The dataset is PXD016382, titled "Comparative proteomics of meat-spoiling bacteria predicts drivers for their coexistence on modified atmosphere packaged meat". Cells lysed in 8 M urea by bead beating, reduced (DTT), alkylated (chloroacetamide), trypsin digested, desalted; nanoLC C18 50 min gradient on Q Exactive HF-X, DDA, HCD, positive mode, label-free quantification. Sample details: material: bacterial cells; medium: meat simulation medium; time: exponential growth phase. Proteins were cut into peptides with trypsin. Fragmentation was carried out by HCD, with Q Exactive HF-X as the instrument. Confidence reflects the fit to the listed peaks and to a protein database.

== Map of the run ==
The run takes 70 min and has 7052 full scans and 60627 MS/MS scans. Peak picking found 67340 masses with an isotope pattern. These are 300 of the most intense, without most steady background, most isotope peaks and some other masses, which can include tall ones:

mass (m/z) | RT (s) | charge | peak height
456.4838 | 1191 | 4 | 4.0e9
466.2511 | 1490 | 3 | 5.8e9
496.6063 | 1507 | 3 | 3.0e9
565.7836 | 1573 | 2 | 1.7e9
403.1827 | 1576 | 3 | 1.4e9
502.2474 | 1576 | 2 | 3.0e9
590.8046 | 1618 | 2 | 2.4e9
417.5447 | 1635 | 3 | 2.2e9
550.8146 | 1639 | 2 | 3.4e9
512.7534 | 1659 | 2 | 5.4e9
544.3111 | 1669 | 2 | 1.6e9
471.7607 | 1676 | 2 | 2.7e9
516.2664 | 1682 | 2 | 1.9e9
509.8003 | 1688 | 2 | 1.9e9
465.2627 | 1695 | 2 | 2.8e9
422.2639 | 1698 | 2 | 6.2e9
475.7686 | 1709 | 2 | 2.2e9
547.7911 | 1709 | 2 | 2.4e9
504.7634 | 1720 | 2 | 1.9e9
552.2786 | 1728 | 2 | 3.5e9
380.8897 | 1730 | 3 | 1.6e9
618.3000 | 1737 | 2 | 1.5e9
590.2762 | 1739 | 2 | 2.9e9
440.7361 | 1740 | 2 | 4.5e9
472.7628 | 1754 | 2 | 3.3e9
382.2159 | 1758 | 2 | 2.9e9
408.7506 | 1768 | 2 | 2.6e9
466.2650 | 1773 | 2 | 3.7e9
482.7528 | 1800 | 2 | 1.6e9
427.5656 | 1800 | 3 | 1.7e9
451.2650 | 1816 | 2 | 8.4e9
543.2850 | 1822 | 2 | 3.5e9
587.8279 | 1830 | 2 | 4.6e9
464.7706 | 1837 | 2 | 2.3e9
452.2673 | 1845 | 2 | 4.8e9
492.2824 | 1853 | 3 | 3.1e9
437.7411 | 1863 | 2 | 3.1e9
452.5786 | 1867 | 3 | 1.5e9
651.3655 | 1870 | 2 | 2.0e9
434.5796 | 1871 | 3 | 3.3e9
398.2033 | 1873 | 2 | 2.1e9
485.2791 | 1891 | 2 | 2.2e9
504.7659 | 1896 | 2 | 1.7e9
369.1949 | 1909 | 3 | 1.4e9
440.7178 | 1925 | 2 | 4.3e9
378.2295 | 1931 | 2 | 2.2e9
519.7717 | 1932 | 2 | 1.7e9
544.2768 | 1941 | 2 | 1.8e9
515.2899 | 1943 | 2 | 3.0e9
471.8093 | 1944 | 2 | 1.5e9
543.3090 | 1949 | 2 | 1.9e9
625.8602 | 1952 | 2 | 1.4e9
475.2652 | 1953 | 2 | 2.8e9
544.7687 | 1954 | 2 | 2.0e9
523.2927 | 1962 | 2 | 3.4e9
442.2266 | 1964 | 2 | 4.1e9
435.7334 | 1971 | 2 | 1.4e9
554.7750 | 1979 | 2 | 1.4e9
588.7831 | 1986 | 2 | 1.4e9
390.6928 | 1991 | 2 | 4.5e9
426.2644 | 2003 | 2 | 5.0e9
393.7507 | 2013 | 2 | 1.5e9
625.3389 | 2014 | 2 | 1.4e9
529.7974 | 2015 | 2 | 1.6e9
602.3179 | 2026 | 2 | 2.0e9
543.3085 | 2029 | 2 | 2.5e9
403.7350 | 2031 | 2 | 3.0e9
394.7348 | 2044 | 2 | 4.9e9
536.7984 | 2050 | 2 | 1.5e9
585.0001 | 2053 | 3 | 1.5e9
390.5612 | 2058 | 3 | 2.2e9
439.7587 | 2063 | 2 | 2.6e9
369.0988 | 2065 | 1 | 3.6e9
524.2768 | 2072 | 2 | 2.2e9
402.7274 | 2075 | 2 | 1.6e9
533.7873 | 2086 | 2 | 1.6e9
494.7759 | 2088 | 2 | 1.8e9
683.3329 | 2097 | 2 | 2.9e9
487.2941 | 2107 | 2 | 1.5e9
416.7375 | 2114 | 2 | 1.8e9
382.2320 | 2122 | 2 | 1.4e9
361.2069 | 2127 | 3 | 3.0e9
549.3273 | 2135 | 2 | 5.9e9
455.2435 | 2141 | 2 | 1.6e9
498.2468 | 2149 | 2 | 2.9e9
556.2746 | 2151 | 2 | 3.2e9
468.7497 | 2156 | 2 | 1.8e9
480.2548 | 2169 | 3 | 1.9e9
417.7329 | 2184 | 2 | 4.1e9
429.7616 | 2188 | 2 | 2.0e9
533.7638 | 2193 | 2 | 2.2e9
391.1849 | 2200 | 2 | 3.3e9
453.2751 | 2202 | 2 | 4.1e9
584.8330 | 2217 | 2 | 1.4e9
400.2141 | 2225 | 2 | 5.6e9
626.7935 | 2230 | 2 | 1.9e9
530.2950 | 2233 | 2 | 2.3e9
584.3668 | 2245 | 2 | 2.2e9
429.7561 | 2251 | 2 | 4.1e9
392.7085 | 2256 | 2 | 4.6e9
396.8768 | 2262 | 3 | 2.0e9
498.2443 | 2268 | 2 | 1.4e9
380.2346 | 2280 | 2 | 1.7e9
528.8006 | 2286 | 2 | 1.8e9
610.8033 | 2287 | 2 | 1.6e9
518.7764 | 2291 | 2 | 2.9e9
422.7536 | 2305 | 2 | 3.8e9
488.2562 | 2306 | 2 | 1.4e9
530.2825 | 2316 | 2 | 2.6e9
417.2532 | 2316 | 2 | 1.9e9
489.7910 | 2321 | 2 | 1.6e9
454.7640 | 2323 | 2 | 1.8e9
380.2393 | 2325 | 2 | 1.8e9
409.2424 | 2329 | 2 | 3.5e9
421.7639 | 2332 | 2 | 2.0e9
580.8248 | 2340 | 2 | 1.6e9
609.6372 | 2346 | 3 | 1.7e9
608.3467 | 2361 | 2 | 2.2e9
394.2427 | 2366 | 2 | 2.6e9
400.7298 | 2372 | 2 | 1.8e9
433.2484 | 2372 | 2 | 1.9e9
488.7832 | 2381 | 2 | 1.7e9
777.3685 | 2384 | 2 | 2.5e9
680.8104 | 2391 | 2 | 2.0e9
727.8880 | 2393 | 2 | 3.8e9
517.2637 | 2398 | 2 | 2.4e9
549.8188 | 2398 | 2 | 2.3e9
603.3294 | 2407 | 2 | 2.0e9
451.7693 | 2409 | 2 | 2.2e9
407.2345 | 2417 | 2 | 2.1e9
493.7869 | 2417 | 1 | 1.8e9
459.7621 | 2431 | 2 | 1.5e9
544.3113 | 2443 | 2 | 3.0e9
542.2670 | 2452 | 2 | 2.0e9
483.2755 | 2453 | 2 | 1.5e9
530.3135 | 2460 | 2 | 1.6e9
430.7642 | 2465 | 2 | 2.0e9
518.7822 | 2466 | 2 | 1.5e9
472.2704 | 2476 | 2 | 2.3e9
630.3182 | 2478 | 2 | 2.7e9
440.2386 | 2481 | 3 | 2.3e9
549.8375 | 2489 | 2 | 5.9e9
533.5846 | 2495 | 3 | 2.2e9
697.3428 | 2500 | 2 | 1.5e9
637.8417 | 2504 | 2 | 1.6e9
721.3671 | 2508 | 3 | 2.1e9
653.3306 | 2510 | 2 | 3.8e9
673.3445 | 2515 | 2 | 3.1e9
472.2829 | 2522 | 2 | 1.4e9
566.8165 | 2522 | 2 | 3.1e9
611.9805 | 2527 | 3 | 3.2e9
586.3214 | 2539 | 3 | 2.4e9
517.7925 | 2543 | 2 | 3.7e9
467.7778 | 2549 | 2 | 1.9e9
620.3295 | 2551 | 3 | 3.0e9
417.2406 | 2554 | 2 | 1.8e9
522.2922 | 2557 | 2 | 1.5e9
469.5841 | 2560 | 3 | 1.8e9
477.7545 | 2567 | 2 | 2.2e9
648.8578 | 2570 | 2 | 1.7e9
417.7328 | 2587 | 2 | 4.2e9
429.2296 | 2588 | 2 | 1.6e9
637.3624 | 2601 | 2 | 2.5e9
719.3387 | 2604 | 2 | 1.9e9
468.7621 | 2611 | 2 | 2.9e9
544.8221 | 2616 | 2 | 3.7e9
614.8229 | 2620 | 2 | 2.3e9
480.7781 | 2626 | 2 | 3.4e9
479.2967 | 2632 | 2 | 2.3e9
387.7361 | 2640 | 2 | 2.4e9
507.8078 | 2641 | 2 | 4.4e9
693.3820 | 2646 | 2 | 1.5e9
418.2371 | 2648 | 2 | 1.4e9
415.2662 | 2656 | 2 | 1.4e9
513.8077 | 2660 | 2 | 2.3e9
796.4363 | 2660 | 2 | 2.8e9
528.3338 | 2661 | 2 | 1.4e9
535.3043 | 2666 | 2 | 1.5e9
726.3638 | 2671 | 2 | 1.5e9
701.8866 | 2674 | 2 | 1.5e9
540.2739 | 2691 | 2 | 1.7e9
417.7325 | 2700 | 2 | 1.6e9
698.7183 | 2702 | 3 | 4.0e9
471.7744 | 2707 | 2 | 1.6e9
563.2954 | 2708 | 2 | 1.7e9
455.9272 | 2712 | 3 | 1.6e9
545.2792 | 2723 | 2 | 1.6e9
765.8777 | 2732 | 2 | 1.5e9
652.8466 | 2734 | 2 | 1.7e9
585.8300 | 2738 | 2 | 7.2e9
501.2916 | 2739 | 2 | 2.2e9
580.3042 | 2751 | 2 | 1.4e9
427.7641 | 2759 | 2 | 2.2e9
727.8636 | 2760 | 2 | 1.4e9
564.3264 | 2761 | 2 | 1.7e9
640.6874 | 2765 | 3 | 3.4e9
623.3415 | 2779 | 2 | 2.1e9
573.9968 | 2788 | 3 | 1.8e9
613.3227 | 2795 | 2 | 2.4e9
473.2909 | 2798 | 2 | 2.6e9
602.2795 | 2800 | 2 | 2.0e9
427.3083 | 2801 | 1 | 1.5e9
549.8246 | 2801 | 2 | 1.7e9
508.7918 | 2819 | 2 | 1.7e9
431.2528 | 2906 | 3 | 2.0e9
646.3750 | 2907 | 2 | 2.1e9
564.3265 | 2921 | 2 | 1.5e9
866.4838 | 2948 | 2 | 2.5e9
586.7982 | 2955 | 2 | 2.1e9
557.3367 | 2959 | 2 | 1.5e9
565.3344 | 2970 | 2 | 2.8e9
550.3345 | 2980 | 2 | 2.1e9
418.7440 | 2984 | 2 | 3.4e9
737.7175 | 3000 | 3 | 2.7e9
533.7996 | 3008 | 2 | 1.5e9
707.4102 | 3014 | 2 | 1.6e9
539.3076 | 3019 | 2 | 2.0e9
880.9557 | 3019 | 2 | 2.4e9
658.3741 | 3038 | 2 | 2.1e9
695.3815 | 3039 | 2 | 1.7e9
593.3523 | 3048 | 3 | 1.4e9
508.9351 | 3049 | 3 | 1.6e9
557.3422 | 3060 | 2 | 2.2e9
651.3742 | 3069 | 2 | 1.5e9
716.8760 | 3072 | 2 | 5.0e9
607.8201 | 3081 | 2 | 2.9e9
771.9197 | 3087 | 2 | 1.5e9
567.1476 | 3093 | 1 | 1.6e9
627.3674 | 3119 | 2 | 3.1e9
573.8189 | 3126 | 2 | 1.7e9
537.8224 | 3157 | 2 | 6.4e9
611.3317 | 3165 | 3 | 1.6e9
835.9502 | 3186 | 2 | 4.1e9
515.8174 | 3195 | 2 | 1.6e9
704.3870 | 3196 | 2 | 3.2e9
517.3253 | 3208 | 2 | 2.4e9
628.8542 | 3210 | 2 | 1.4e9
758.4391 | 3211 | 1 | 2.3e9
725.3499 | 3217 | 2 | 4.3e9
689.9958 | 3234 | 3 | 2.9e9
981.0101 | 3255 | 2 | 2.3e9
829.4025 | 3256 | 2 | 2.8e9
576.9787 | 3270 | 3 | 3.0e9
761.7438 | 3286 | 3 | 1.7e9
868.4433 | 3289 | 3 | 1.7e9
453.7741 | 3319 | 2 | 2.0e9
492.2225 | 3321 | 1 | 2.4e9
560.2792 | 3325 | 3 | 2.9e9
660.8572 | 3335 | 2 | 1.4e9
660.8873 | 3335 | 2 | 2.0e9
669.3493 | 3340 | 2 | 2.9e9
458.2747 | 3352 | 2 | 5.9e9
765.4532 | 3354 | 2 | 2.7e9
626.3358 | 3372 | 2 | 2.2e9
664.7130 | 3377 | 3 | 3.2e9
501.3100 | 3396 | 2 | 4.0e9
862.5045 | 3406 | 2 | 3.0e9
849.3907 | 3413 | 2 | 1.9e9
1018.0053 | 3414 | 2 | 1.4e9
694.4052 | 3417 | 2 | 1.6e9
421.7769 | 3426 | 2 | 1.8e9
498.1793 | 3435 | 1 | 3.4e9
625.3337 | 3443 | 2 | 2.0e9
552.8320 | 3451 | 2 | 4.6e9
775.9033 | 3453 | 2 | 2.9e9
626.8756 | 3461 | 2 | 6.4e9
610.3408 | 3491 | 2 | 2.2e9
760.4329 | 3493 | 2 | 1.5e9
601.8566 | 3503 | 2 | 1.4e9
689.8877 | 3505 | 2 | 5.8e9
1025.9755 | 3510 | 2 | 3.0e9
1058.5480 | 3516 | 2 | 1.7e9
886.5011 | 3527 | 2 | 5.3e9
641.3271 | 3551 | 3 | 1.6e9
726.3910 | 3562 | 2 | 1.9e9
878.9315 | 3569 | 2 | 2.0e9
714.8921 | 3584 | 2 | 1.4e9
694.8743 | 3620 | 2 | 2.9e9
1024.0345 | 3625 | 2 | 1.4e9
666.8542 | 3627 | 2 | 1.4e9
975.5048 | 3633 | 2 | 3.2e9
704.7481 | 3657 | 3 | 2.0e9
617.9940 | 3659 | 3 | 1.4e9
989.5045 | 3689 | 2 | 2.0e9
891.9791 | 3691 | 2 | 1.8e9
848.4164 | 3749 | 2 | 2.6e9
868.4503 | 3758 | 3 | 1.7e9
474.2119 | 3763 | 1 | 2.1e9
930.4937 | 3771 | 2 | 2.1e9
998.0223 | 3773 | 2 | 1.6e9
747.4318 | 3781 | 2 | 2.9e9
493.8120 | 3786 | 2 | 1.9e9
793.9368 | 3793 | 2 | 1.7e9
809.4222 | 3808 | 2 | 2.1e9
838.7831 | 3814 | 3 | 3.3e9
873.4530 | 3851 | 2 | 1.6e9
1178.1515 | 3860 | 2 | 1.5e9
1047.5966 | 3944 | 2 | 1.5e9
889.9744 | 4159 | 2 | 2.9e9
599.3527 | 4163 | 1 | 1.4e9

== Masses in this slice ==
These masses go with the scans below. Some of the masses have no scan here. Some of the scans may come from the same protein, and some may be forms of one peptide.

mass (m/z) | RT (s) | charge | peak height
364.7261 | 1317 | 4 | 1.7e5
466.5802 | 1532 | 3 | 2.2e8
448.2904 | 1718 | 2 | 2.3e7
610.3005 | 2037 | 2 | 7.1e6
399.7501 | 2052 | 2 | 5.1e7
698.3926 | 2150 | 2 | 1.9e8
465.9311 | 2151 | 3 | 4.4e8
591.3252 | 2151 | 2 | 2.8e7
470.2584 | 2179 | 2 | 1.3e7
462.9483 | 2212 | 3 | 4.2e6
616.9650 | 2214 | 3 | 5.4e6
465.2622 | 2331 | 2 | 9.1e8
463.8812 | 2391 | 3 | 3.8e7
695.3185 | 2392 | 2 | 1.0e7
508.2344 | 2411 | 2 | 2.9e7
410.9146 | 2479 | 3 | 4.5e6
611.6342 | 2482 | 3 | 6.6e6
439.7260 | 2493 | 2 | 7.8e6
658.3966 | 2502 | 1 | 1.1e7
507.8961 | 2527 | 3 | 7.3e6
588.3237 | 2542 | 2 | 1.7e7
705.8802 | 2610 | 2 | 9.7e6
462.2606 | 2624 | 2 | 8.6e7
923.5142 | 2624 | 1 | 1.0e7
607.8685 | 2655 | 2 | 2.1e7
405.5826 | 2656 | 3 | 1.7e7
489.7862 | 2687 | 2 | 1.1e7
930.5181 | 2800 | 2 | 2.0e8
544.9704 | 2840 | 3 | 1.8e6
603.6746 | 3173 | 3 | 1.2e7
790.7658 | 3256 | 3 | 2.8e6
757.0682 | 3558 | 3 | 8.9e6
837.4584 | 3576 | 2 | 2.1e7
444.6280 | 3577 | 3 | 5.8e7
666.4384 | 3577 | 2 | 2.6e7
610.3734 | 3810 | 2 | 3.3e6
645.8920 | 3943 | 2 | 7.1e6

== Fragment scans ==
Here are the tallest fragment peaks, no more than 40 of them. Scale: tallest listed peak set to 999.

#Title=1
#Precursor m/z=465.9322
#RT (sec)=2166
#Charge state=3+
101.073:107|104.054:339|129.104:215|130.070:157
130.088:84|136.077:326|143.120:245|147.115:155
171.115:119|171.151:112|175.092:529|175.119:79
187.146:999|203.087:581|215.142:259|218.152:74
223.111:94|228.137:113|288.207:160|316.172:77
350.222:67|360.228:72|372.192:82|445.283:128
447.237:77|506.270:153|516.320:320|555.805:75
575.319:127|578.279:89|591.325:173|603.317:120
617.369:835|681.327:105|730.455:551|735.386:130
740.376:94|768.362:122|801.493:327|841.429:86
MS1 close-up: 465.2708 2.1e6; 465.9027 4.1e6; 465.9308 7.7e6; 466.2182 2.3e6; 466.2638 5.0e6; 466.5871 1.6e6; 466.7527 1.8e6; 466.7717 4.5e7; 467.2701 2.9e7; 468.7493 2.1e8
Leading candidate: TIAVGLTHGADAAAK
Confidence in the match: very high, 99%
Ion assignments: y1-H2O (129.104); y1-NH3 (130.088); y1 (147.115); a2 (187.146); b2 (215.142); y2 (218.152); internal AVG (228.137); y4 (360.228); y11++ (506.270); y12++ (555.805); y13++ (591.325); y7 (603.317); y8 (740.376); y9 (841.429)

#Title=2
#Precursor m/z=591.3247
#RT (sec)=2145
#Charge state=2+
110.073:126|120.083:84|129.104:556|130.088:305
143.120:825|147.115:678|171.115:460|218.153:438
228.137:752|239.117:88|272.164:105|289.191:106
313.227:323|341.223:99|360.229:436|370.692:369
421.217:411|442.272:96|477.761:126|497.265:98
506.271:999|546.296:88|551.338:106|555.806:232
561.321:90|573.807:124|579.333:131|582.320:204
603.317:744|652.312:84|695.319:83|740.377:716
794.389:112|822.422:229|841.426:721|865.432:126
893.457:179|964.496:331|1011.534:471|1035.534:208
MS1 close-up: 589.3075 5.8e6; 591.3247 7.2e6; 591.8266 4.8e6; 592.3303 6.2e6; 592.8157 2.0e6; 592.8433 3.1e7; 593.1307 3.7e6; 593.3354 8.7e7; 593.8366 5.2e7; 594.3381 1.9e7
Against scan 1, the neutral mass is about 214.14 Da lighter. The two peak together, so the shorter may have broken off the longer in the ion source. Shared peaks include scan 1's y1, y2, y4, y7, y8, y9, y11++ and y12++.
Leading candidate: AVGLTHGADAAAK
Confidence in the match: very high, 99%
Ion assignments: H immonium (110.073); y1-H2O (129.104); y1-NH3 (130.088); a2 (143.120); y1 (147.115); b2 (171.115); y2 (218.153); b3 (228.137); internal TH (239.117); y3-NH3 (272.164); y3 (289.191); a4 (313.227); b4 (341.223); y4 (360.229); y8++ (370.692); y9++ (421.217); b5 (442.272); y10++ (477.761); y11-H2O++ (497.265); y11++ (506.271); y6 (546.296); a6 (551.338); y12++ (555.806); b6-H2O (561.321); b6 (579.333); precursor-H2O++ (582.320); y7 (603.317); y8 (740.377); b9 (822.422); y9 (841.426); b10 (893.457); b11 (964.496); y11 (1011.534); b12 (1035.534)

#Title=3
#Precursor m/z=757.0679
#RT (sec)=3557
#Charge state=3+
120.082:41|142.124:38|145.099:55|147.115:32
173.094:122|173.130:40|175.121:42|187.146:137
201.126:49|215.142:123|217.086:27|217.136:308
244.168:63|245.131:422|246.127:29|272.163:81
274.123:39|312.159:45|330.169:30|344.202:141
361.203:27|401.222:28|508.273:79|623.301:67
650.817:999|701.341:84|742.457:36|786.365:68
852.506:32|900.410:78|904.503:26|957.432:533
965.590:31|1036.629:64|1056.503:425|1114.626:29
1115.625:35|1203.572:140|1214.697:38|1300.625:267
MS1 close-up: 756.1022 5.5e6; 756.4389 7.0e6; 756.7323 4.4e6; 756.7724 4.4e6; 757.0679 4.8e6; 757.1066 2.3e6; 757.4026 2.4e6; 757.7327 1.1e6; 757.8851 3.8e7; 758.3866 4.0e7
Leading candidate: ISEMTDNEAQIAIEIHNLVK as its M+1 isotope
Confidence in the match: high, 90%
Ion assignments: y1 (147.115); a2 (173.130); b2 (201.126); b3-H2O (312.159); b3 (330.169); y7 (852.506); y8 (965.590); y9 (1036.629)

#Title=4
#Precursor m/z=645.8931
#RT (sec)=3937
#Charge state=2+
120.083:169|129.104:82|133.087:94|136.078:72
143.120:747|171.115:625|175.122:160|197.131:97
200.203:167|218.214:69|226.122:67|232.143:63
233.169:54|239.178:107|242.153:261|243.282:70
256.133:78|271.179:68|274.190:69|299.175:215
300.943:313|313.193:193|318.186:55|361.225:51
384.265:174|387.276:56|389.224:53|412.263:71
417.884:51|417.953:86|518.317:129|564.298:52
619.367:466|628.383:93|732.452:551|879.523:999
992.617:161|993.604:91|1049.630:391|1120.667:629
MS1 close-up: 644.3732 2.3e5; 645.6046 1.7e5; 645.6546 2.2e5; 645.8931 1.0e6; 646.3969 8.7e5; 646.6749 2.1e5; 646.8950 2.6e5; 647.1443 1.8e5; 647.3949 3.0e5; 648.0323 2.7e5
Leading candidate: AVAGLFLTMIVR
Confidence in the match: very high, 99%
Ion assignments: F immonium (120.083); a2 (143.120); b2 (171.115); y1 (175.122); b3 (242.153); a4 (271.179); y2 (274.190); b4 (299.175); internal GLF (318.186); a5 (384.265); y3 (387.276); internal AGLF (389.224); b5 (412.263); y4 (518.317); y5 (619.367); y6 (732.452); y7 (879.523); y9 (1049.630); y10 (1120.667)

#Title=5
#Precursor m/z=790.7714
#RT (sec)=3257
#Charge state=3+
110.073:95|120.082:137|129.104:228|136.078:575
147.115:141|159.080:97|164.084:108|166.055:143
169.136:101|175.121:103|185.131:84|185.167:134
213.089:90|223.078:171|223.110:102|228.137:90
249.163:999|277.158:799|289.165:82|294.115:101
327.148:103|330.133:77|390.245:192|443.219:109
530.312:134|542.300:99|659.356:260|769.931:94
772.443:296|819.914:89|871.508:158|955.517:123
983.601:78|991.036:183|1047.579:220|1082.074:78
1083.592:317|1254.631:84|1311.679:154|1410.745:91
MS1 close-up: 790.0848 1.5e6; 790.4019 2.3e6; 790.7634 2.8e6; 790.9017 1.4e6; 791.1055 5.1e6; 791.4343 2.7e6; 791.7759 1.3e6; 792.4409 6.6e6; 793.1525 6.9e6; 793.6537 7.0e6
Leading candidate: IYLAEEIKVNNPDVLEQINR
Confidence in the match: very high, 99%
Ion assignments: Y immonium (136.078); y1 (175.121); internal LA (185.131); internal PD (213.089); internal IN (228.137); a2 (249.163); b2 (277.158); y2 (289.165); internal AEE (330.133); b3 (390.245); internal LAEE (443.219); y4 (530.312); y9++ (542.300); y5 (659.356); y13++ (769.931); y6 (772.443); y7 (871.508); y16++ (955.517); y17++ (991.036); y18++ (1047.579); y9 (1083.592); y11 (1311.679); y12 (1410.745)

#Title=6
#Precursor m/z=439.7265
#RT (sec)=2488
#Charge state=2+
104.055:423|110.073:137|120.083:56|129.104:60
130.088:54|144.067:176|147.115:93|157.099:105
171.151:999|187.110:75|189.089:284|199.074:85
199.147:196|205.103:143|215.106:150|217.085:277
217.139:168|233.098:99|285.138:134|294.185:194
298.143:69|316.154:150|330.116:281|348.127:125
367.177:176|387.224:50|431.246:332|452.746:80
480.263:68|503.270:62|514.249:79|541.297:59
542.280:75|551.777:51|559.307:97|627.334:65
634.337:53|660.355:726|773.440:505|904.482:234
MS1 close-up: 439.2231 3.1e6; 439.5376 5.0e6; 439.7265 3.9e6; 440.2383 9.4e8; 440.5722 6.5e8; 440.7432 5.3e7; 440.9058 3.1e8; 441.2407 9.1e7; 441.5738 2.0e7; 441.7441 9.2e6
Leading candidate: unknown

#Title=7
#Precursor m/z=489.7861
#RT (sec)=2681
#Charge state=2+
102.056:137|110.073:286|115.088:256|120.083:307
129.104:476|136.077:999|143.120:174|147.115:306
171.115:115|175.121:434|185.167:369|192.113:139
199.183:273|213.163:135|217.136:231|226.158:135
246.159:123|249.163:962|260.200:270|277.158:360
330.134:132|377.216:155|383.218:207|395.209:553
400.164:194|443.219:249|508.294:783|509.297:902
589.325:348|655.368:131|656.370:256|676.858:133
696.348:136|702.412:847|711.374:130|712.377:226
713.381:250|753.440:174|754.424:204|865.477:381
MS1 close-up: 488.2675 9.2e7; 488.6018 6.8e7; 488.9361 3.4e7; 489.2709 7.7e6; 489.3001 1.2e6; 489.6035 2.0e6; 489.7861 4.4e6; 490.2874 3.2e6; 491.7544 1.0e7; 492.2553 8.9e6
Leading candidate: IYLAEEIK
Confidence in the match: very high, 99%
Ion assignments: E immonium (102.056); y1-H2O (129.104); Y immonium (136.077); y1 (147.115); a2 (249.163); y2 (260.200); b2 (277.158); internal AEE (330.134); internal LAEE (443.219); y5 (589.325); y6 (702.412); y7 (865.477)
Likely also present: LPKEENPFLGYR (3+), giving y1 (175.121); y3 (395.209); y4 (508.294); y5 (655.368); b6 (711.374)

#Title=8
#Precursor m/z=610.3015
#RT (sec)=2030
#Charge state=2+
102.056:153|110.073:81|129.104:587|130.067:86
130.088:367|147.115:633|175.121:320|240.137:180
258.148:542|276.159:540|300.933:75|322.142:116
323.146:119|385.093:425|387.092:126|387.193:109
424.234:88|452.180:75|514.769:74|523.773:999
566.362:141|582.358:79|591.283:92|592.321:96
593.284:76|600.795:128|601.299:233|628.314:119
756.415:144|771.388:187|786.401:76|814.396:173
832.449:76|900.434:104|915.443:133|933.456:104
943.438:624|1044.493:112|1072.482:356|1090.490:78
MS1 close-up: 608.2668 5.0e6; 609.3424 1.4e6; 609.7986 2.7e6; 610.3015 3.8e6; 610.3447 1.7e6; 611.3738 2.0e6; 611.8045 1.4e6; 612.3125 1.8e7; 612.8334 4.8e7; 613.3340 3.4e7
Leading candidate: GDLGREWEEK as its M+1 isotope
Confidence in the match: very high, 99%
Ion assignments: E immonium (102.056); y1-H2O (129.104); y1-NH3 (130.088); y1 (147.115); a3 (258.148); y2 (276.159); y3-H2O (387.193); y8-H2O++ (514.769); y8++ (523.773); y4 (591.283); precursor-H2O++ (600.795); precursor-H2O++ 13C (601.299); b6 (628.314); a7 (786.401); b7 (814.396); y7-H2O (915.443); y7 (933.456); b8 (943.438); a9 (1044.493); b9 (1072.482)

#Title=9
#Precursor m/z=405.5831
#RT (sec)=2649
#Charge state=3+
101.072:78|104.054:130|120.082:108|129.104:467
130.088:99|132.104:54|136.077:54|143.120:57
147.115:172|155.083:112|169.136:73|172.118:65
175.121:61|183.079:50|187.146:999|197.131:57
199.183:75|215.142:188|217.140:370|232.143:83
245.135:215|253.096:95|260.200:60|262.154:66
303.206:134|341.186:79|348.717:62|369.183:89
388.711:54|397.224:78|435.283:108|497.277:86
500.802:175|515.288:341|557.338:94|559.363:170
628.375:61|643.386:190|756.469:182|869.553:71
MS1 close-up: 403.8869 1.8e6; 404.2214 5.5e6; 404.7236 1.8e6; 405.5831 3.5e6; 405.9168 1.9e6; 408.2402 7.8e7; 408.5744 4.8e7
Leading candidate: TLMLIKPDGVK
Confidence in the match: very high, 99%
Ion assignments: M immonium (104.054); y1-H2O (129.104); y1-NH3 (130.088); y1 (147.115); a2 (187.146); b2-H2O (197.131); b2 (215.142); internal LM-CO (217.140); internal LM (245.135); y3 (303.206); internal KPD (341.186); internal PDGV (369.183); y8++ (435.283); y5-H2O (497.277); y9++ (500.802); y5 (515.288); y6 (643.386); y7 (756.469); y8 (869.553)

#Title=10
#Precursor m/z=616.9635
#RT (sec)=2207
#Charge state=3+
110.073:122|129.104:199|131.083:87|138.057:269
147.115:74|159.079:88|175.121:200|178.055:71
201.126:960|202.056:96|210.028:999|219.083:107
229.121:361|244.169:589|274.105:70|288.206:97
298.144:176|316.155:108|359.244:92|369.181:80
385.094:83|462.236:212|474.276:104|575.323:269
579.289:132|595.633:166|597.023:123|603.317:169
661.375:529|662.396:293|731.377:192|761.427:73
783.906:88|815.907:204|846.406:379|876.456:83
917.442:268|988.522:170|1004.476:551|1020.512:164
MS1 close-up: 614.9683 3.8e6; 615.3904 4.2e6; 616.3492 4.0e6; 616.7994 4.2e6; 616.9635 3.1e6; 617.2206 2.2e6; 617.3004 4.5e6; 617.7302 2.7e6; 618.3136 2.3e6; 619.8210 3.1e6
Leading candidate: AM[+15.9949]M[+15.9949]NIVHGSDSVLSAER
Confidence in the match: very high, 99%
Ion assignments: H immonium (110.073); y1 (175.121); b2 (219.083); y4 (462.236); y5 (575.323); y11++ (579.289); precursor-CH4SO+++ (595.633); y7 (761.427); y15-CH4SO++ (783.906); y15++ (815.907); y8 (876.456); y10 (1020.512)
Likely also present: DLSADQEDAIR (2+), giving b2 (229.121); y2 (288.206); b3 (316.155); y3 (359.244); y4 (474.276); y5 (603.317); y6 (731.377); y7 (846.406); y8 (917.442); y9 (1004.476)

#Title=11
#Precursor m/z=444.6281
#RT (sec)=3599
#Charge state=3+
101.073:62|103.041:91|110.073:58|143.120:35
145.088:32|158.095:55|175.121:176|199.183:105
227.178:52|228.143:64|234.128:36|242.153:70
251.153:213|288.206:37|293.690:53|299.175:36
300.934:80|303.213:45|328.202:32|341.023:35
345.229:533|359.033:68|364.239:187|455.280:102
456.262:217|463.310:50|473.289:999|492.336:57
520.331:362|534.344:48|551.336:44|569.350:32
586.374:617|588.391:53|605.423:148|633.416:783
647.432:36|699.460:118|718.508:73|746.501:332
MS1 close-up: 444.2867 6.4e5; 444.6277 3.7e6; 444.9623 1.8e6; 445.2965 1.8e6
Leading candidate: LHLVGILLQGLR
Confidence in the match: very high, 99%
Ion assignments: Q immonium (101.073); H immonium (110.073); y1-NH3 (158.095); y1 (175.121); internal IL-CO (199.183); internal IL (227.178); internal LQ (242.153); b2 (251.153); y2 (288.206); y5++ (293.690); internal LQG (299.175); y3-NH3 (328.202); y3 (345.229); b3 (364.239); y4-H2O (455.280); y4-NH3 (456.262); b4 (463.310); y4 (473.289); a5 (492.336); b5 (520.331); y5-NH3 (569.350); y5 (586.374); a6 (605.423); b6 (633.416); y6 (699.460); a7 (718.508); b7 (746.501)

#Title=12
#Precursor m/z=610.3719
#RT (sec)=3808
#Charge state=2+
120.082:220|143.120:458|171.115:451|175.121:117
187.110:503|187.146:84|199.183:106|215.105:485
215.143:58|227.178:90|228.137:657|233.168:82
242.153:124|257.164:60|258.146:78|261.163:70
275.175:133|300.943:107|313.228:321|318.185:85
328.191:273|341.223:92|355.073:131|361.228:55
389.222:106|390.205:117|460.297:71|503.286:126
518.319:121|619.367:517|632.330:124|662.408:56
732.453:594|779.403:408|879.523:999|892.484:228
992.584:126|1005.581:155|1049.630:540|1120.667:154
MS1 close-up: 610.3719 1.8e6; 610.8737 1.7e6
Relative to scan 4, the neutral mass is about 71.04 Da lighter. Recurring here: that scan's y1, y4, y5, y6, y7, y9 and y10. Moved by the same mass: that scan's b3 to 171.115 (b2 here), b4 to 228.137 (b3 here), b5 to 341.223 (b4 here).
Leading candidate: VAGLFLTMIVR
Confidence in the match: very high, 99%
Ion assignments: F immonium (120.082); a2 (143.120); b2 (171.115); y1 (175.121); internal LT-CO (187.146); internal LT (215.143); b3 (228.137); internal LF-CO (233.168); internal AGL (242.153); y2-NH3 (257.164); internal LF (261.163); a4 (313.228); internal GLF (318.185); b4 (341.223); internal AGLF (389.222); y4 (518.319); y5 (619.367); y6 (732.453); y7 (879.523); y9 (1049.630); y10 (1120.667)

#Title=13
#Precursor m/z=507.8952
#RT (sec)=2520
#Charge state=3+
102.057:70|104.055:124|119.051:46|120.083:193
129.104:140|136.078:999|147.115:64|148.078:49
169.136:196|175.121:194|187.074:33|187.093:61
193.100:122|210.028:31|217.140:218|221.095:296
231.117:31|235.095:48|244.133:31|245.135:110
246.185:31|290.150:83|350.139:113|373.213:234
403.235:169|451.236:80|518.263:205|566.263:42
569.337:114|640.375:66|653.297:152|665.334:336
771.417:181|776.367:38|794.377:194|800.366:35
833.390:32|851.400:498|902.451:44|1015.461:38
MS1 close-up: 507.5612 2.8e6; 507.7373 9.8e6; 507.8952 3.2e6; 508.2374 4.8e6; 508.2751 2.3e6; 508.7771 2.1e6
Leading candidate: MMDKNTFSDFER as its M+1 isotope
Confidence in the match: high, 95%
Ion assignments: E immonium (102.057); M immonium (104.055); F immonium (120.083); y1 (175.121); a2 (235.095); y3 (451.236); y4 (566.263); y5 (653.297); y6 (800.366); y8 (1015.461)

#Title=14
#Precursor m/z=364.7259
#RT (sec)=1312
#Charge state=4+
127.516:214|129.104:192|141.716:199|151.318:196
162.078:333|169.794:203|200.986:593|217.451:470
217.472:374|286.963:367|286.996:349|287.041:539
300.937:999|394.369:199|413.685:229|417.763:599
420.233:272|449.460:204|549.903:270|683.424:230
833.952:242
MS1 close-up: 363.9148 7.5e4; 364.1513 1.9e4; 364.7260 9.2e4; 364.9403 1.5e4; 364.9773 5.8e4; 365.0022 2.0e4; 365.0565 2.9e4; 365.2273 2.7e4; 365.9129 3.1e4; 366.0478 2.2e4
Leading candidate: unknown

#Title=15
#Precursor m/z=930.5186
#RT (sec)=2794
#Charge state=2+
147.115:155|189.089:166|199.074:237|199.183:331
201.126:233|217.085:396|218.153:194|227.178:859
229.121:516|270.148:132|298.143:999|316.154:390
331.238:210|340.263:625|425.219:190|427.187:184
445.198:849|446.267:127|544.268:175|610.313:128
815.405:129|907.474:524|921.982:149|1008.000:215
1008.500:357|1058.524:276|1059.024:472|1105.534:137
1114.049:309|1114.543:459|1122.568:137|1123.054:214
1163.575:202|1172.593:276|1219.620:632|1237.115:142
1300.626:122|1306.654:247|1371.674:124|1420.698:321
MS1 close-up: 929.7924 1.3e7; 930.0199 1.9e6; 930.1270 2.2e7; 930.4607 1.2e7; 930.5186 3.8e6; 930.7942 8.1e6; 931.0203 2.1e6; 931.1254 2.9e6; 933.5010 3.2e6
Leading candidate: no confident match

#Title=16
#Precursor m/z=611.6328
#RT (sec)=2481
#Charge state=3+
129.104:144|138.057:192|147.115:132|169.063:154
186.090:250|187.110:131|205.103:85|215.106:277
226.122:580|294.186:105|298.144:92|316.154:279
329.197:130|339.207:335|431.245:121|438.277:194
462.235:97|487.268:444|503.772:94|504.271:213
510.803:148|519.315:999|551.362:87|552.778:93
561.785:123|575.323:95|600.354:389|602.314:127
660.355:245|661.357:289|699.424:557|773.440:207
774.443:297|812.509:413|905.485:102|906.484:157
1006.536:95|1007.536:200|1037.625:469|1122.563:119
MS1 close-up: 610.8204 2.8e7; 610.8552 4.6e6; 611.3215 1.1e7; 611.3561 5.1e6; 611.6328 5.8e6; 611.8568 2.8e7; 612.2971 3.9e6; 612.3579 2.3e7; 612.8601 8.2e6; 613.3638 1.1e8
Leading candidate: AMM[+15.9949]NIVHGSDSVLSAER
Confidence in the match: low, 45%
Close rivals: AM[+15.9949]MNIVHGSDSVLSAER - very low, 15%
Ion assignments (first sequence): y4 (462.235); y5 (575.323)

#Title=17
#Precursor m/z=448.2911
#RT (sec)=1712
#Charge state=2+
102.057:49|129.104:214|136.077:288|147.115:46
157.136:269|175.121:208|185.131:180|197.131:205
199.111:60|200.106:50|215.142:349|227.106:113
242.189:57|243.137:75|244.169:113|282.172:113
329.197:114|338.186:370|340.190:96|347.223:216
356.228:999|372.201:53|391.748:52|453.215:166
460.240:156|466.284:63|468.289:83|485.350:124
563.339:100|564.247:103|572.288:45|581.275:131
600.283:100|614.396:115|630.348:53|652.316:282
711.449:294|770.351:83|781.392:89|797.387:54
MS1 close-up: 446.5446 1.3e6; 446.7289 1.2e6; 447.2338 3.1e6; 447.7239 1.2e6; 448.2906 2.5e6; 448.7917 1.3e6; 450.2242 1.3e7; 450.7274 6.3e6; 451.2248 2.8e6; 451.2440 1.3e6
Leading candidate: IAPELKPK
Confidence in the match: very high, 99%
Ion assignments: E immonium (102.057); y1-H2O (129.104); y1 (147.115); a2 (157.136); b2 (185.131); y2 (244.169); internal PEL (340.190); y6-H2O++ (347.223); y6++ (356.228); y7++ (391.748); internal PELK (468.289); y4 (485.350); y5 (614.396); y6 (711.449)

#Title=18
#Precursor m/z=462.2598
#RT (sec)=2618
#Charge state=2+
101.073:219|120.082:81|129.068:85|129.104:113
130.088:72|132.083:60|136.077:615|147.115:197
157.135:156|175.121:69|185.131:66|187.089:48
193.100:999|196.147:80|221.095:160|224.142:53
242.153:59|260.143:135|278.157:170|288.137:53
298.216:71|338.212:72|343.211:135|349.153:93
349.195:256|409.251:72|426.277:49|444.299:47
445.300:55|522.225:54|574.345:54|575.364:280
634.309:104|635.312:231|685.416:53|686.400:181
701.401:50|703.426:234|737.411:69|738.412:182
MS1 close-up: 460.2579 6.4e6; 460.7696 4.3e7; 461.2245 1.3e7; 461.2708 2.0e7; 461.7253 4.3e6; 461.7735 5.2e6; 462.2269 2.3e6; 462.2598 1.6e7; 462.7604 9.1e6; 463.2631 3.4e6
Leading candidate: GYQIIAMK
Confidence in the match: very high, 99%
Ion assignments: Q immonium (101.073); y1-H2O (129.104); y1-NH3 (130.088); Y immonium (136.077); y1 (147.115); internal IA-CO (157.135); internal IA (185.131); a2 (193.100); b2 (221.095); internal QI (242.153); y2 (278.157); internal IIA (298.216); b3 (349.153); y3 (349.195); internal QIIA (426.277); y5 (575.364); y6-NH3 (686.400); y6 (703.426)

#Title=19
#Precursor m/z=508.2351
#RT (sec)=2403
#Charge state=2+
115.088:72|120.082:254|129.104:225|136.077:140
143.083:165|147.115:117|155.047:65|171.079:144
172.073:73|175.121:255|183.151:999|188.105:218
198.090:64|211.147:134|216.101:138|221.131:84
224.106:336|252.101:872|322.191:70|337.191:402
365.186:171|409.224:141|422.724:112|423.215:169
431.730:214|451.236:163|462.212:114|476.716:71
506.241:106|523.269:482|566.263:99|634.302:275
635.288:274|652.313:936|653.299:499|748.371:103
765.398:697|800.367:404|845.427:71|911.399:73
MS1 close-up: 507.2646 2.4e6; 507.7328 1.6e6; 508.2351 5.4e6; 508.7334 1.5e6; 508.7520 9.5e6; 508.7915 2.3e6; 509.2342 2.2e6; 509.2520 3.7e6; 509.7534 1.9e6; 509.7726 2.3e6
Leading candidate: NTFSDFER
Confidence in the match: very high, 99%
Ion assignments: F immonium (120.082); y1 (175.121); a2 (188.105); b2-H2O (198.090); b2 (216.101); y3 (451.236); y4 (566.263); y5-H2O (635.288); y5 (653.299); y6 (800.367)

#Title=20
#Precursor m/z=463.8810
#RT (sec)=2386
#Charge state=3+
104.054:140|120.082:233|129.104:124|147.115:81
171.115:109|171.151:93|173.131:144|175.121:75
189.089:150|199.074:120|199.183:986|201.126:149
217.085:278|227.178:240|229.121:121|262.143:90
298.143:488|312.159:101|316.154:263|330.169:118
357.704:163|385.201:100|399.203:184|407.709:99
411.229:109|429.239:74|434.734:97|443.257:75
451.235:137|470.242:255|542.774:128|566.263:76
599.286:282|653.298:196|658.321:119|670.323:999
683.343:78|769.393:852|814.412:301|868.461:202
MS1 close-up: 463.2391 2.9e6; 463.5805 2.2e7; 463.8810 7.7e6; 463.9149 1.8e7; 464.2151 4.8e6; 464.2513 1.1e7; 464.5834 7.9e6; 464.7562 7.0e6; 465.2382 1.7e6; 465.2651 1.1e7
Against scan 19, this peptide measures about 374.17 Da heavier. The peaks in common include scan 19's y1, y3, y4 and y5.
Leading candidate: MDKNTFSDFER
Confidence in the match: high, 90%
Ion assignments: M immonium (104.054); F immonium (120.082); y1 (175.121); y3 (451.235); y4 (566.263); y5 (653.298)

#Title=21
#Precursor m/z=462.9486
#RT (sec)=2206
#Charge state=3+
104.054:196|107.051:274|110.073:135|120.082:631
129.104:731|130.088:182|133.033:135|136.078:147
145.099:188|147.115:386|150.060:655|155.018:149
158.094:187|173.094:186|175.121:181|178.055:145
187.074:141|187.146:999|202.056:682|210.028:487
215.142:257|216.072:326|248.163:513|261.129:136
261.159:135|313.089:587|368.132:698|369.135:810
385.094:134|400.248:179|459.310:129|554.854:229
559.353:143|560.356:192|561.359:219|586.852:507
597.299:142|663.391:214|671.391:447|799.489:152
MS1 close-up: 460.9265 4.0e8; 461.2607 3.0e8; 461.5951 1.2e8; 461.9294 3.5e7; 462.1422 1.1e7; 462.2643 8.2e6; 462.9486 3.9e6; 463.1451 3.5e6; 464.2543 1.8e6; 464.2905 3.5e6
Leading candidate: TLM[+15.9949]LIKPDGVKR
Confidence in the match: high, 90%
Ion assignments: M immonium (104.054); y1-NH3 (158.094); y1 (175.121); a2 (187.146); b2 (215.142); y7++ (400.248); y4 (459.310); y10-CH4SO++ (554.854); y10++ (586.852); y6 (671.391); y7 (799.489)

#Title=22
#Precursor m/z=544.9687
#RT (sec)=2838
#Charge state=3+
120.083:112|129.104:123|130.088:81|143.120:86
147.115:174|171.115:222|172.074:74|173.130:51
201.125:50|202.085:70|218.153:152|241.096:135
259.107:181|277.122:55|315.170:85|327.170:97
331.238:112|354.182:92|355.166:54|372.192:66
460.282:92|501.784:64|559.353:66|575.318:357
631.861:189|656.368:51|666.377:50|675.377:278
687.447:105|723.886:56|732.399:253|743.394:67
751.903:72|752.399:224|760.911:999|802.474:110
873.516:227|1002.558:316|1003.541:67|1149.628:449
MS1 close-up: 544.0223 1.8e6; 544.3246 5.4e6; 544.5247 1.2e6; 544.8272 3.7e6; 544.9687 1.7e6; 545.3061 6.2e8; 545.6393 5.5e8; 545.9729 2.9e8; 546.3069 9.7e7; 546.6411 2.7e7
Leading candidate: no reliable match

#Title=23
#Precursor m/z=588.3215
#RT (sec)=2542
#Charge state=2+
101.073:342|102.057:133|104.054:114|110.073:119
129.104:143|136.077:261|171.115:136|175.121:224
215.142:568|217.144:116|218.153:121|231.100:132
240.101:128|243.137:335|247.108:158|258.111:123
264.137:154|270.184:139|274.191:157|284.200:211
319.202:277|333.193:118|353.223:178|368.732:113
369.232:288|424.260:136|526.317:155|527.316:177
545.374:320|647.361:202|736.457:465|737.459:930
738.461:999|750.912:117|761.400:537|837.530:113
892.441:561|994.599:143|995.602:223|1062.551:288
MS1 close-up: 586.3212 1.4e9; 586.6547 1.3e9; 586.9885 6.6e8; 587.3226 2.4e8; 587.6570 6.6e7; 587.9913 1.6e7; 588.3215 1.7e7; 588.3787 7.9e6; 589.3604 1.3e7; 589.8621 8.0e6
Leading candidate: IGIMNSNISAR
Confidence in the match: very high, 99%
Ion assignments: M immonium (104.054); b2 (171.115); y1 (175.121); b3 (284.200); y3 (333.193); y6 (647.361); y7 (761.400); y8 (892.441); y10 (1062.551)

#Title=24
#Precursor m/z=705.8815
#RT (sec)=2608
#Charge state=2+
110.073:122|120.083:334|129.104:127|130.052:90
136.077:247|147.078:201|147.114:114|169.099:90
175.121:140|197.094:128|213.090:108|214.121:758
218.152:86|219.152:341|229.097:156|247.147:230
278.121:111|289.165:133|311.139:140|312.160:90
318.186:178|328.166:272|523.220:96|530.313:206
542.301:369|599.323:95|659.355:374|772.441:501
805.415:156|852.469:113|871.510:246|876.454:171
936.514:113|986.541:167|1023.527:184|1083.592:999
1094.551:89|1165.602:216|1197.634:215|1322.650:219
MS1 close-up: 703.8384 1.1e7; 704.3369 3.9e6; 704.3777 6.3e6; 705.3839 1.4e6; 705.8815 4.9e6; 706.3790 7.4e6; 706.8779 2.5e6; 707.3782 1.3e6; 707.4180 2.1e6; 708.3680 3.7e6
Compared with scan 5, this peptide measures about 959.54 Da lighter. The peaks in common include scan 5's y1, y2, y4, y5, y6, y7, y9 and y9++.
Leading candidate: VNNPDVLEQINR
Confidence in the match: very high, 99%
Ion assignments: y1 (175.121); b2-NH3 (197.094); internal PD (213.090); b2 (214.121); internal NN (229.097); y2 (289.165); b3-NH3 (311.139); internal PDV (312.160); b3 (328.166); b5-NH3 (523.220); y4 (530.313); y9++ (542.301); y10++ (599.323); y5 (659.355); y6 (772.441); y7 (871.510); y8 (986.541); y9 (1083.592); y10 (1197.634)
Likely also present: FVAAFATQDQVSK (2+), giving y1 (147.114); b2 (247.147); b3 (318.186); y7 (805.415); y8 (876.454); y9 (1023.527); y11 (1165.602)

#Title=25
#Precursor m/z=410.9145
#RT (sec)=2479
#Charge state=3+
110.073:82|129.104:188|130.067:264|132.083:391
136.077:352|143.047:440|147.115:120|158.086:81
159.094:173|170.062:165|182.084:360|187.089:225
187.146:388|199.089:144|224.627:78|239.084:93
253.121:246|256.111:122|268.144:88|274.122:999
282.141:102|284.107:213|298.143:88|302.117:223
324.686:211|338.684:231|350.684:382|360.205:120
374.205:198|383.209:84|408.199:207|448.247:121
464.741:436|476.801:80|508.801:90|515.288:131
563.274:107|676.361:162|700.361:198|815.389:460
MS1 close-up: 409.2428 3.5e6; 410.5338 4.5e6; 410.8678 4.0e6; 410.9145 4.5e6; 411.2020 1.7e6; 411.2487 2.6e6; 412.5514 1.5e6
Compared with scan 9, this peptide measures about 15.99 Da heavier. Recurring here: scan 9's y1 and y5. Moved by the same mass, divided by the ion's charge: scan 9's y9++ to 508.801.
Leading candidate: TLM[+15.9949]LIKPDGVK
Confidence in the match: high, 90%
Ion assignments: y1-H2O (129.104); y1 (147.115); a2 (187.146); y9++ (508.801); y5 (515.288)

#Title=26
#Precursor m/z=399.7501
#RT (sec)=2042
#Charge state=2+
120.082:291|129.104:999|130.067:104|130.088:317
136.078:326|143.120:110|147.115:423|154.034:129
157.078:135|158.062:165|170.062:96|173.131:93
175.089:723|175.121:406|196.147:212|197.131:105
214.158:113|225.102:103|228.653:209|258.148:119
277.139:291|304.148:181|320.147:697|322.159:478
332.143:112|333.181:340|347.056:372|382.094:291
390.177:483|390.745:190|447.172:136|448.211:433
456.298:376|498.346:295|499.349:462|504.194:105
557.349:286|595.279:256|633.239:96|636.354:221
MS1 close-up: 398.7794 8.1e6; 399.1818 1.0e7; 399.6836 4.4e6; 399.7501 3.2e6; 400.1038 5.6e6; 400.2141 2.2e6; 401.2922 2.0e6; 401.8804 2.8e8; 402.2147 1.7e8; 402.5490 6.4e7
Leading candidate: QITPAIR
Confidence in the match: high, 90%
Ion assignments: y1 (175.121); a2 (214.158); y4++ (228.653); precursor-H2O++ (390.745); y4 (456.298); y5 (557.349)

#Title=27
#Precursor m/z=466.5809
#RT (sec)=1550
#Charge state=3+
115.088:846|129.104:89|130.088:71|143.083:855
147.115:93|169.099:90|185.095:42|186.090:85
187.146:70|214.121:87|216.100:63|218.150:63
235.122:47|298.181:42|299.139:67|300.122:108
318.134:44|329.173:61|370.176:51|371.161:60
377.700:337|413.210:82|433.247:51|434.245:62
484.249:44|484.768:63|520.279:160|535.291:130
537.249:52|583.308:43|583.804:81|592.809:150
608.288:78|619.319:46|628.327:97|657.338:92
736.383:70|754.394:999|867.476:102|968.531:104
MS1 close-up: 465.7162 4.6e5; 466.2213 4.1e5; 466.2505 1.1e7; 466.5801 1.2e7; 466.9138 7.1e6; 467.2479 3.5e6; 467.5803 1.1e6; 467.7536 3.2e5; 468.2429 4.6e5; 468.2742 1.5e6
Leading candidate: unidentified

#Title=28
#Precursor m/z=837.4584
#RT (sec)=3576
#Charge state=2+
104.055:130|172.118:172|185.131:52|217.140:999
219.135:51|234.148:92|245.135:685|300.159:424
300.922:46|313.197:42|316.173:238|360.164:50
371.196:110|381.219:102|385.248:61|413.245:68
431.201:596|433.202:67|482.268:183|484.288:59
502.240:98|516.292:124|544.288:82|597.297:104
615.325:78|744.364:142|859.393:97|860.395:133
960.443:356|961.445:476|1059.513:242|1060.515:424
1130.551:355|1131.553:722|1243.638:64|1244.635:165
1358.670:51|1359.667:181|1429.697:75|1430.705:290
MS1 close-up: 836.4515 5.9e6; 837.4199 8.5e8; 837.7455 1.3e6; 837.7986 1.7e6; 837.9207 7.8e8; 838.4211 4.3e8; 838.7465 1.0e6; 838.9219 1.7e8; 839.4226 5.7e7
Leading candidate: unknown

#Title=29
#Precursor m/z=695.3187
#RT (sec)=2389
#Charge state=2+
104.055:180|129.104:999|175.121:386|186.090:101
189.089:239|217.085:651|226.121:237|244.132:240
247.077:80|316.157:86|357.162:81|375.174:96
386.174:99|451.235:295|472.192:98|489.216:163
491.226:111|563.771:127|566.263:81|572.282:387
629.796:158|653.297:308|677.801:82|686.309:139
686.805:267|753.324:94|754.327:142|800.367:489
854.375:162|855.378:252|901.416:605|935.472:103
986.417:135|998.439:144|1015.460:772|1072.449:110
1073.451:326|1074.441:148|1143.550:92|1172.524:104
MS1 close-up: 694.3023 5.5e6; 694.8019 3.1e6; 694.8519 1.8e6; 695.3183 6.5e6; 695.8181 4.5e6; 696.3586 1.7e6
The same neutral mass as scan 20, in a different charge state and at about the same time. Recurring here: that scan's y1, y3, y4 and y5.
Leading candidate: MDKNTFSDFER
Confidence in the match: very high, 99%
Ion assignments: M immonium (104.055); y1 (175.121); internal DK (244.132); b2 (247.077); b3-H2O (357.162); b3 (375.174); y3 (451.235); b4-NH3 (472.192); b4 (489.216); y9-NH3++ (563.771); y4 (566.263); y9++ (572.282); y10++ (629.796); y5 (653.297); precursor-H2O++ (686.309); precursor-NH3++ (686.805); y6 (800.367); y7 (901.416); y8-NH3 (998.439); y8 (1015.460); y9 (1143.550)
Likely also present: SEVSMTFDNSDR (2+), giving b2 (217.085); y4 (491.226); y6 (753.324); y7 (854.375); y9 (1072.449)

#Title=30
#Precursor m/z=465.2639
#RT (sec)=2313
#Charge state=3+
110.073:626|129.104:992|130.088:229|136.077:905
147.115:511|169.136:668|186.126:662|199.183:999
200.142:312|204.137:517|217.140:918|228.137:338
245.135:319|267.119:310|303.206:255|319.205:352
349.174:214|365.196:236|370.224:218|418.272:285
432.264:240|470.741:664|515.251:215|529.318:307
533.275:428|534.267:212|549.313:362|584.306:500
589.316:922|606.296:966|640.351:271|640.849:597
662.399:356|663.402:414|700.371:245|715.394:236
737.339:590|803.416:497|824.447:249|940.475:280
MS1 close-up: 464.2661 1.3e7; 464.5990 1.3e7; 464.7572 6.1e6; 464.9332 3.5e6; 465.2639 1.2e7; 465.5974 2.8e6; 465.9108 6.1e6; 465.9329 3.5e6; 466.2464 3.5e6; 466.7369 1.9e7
Leading candidate: LLNLHYAEHVGK
Confidence in the match: very high, 99%
Ion assignments: H immonium (110.073); y1-H2O (129.104); y1-NH3 (130.088); Y immonium (136.077); y1 (147.115); y2-H2O (186.126); a2 (199.183); y2 (204.137); y3 (303.206); internal NLH (365.196); y8++ (470.741); y10++ (584.306); y6 (640.351); y11++ (640.849); y7 (803.416); y8 (940.475)

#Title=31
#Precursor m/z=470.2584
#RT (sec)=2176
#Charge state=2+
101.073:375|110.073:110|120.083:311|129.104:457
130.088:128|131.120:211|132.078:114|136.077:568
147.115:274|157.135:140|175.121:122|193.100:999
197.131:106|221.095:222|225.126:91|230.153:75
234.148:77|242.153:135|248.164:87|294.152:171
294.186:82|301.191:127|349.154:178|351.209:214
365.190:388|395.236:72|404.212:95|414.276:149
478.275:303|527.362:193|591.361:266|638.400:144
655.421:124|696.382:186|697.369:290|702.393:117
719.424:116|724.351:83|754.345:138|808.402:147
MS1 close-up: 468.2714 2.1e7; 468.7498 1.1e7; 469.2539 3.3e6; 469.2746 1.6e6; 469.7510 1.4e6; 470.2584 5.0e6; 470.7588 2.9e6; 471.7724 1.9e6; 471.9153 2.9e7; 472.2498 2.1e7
Compared with scan 18, the neutral mass is about 16.00 Da heavier. Recurring here: that scan's b2, b3 and y1. Shifted by that mass: scan 18's y2 to 294.152, y3 to 365.190, y5 to 591.361, y6 to 719.424.
Leading candidate: GYQIIAM[+15.9949]K
Confidence in the match: very high, 99%
Ion assignments: Q immonium (101.073); y1-H2O (129.104); y1-NH3 (130.088); Y immonium (136.077); y1 (147.115); a2 (193.100); b2 (221.095); y2-CH4SO (230.153); internal QI (242.153); y2 (294.152); y3-CH4SO (301.191); b3 (349.154); y3 (365.190); y4-CH4SO (414.276); y4 (478.275); y5-CH4SO (527.362); y5 (591.361); y6-CH4SO (655.421); y6-NH3 (702.393); y6 (719.424)

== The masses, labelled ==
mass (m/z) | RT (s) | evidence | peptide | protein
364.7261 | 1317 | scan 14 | unassigned | -
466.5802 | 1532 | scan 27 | unassigned | -
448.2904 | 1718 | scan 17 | IAPELKPK | YdhG-like domain-containing protein (A0ABS7V0X7)
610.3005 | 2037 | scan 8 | GDLGREWEEK as its M+1 isotope | ndk
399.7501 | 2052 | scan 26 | QITPAIR | YdhG-like domain-containing protein (A0ABS7V0X7)
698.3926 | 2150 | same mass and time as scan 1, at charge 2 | TIAVGLTHGADAAAK | PTS mannose/fructose/sorbose transporter subunit IIC (A0AB35G1L6)
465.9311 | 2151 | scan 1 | TIAVGLTHGADAAAK | PTS mannose/fructose/sorbose transporter subunit IIC (A0AB35G1L6)
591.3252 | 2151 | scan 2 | AVGLTHGADAAAK | PTS mannose/fructose/sorbose transporter subunit IIC (A0AB35G1L6)
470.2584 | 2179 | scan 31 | GYQIIAM[+15.9949]K | ndk
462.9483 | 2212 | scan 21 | TLM[+15.9949]LIKPDGVKR | ndk
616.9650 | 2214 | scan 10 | AM[+15.9949]M[+15.9949]NIVHGSDSVLSAER | ndk
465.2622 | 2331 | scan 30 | LLNLHYAEHVGK | ndk
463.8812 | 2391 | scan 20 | MDKNTFSDFER | YdhG-like domain-containing protein (A0ABS7V0X7)
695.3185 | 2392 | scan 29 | MDKNTFSDFER | YdhG-like domain-containing protein (A0ABS7V0X7)
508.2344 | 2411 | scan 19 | NTFSDFER | YdhG-like domain-containing protein (A0ABS7V0X7)
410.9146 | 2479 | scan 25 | TLM[+15.9949]LIKPDGVK | ndk
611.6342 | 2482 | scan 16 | AMM[+15.9949]NIVHGSDSVLSAER (only a guess) | ndk, if the peptide is right
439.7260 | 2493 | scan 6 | unassigned | -
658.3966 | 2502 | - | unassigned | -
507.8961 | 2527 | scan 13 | MMDKNTFSDFER as its M+1 isotope | YdhG-like domain-containing protein (A0ABS7V0X7)
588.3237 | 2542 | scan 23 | IGIMNSNISAR | rbsD
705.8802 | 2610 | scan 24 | VNNPDVLEQINR | rbsD
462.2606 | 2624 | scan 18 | GYQIIAMK | ndk
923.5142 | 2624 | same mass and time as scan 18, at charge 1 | GYQIIAMK | ndk
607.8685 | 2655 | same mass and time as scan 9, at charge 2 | TLMLIKPDGVK | ndk
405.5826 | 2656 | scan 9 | TLMLIKPDGVK | ndk
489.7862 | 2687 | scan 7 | IYLAEEIK | rbsD
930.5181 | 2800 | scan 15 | unassigned | -
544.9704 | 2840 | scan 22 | unassigned | -
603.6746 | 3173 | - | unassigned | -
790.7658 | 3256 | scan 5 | IYLAEEIKVNNPDVLEQINR | rbsD
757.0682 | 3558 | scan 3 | ISEMTDNEAQIAIEIHNLVK as its M+1 isotope | YdhG-like domain-containing protein (A0ABS7V0X7)
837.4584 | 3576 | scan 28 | unassigned | -
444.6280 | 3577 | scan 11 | LHLVGILLQGLR | PTS mannose/fructose/sorbose transporter subunit IIC (A0AB35G1L6)
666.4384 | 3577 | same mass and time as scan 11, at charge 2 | LHLVGILLQGLR | PTS mannose/fructose/sorbose transporter subunit IIC (A0AB35G1L6)
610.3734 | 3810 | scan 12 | VAGLFLTMIVR | PTS mannose/fructose/sorbose transporter subunit IIC (A0AB35G1L6)
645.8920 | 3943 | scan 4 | AVAGLFLTMIVR | PTS mannose/fructose/sorbose transporter subunit IIC (A0AB35G1L6)

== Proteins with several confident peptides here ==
- Scans 1, 2, 4, 11 and 12: 5 peptides of PTS mannose/fructose/sorbose transporter subunit IIC (KII88_09045, A0AB35G1L6). These scans cover residues 105-131 and 141-152 of its 269 residues.
- Scans 3, 13, 17, 19, 20, 26 and 29: 6 peptides of YdhG-like domain-containing protein (KIJ07_01085, A0ABS7V0X7). These scans cover residues 1-12, 36-55, 57-64 and 118-124 of its 137 residues.
- Scans 5, 7, 23 and 24: 4 peptides of D-ribose pyranase (rbsD, A0AB35FZE4). These scans cover residues 4-14 and 67-86 of its 132 residues.
- Scans 8, 9, 10, 18, 21, 25, 30 and 31: 6 peptides of Nucleoside diphosphate kinase (ndk, A0ABS7V281). These scans cover residues 5-16, 30-37, 45-56 and 104-130 of its 137 residues. Scan 16 may belong here too.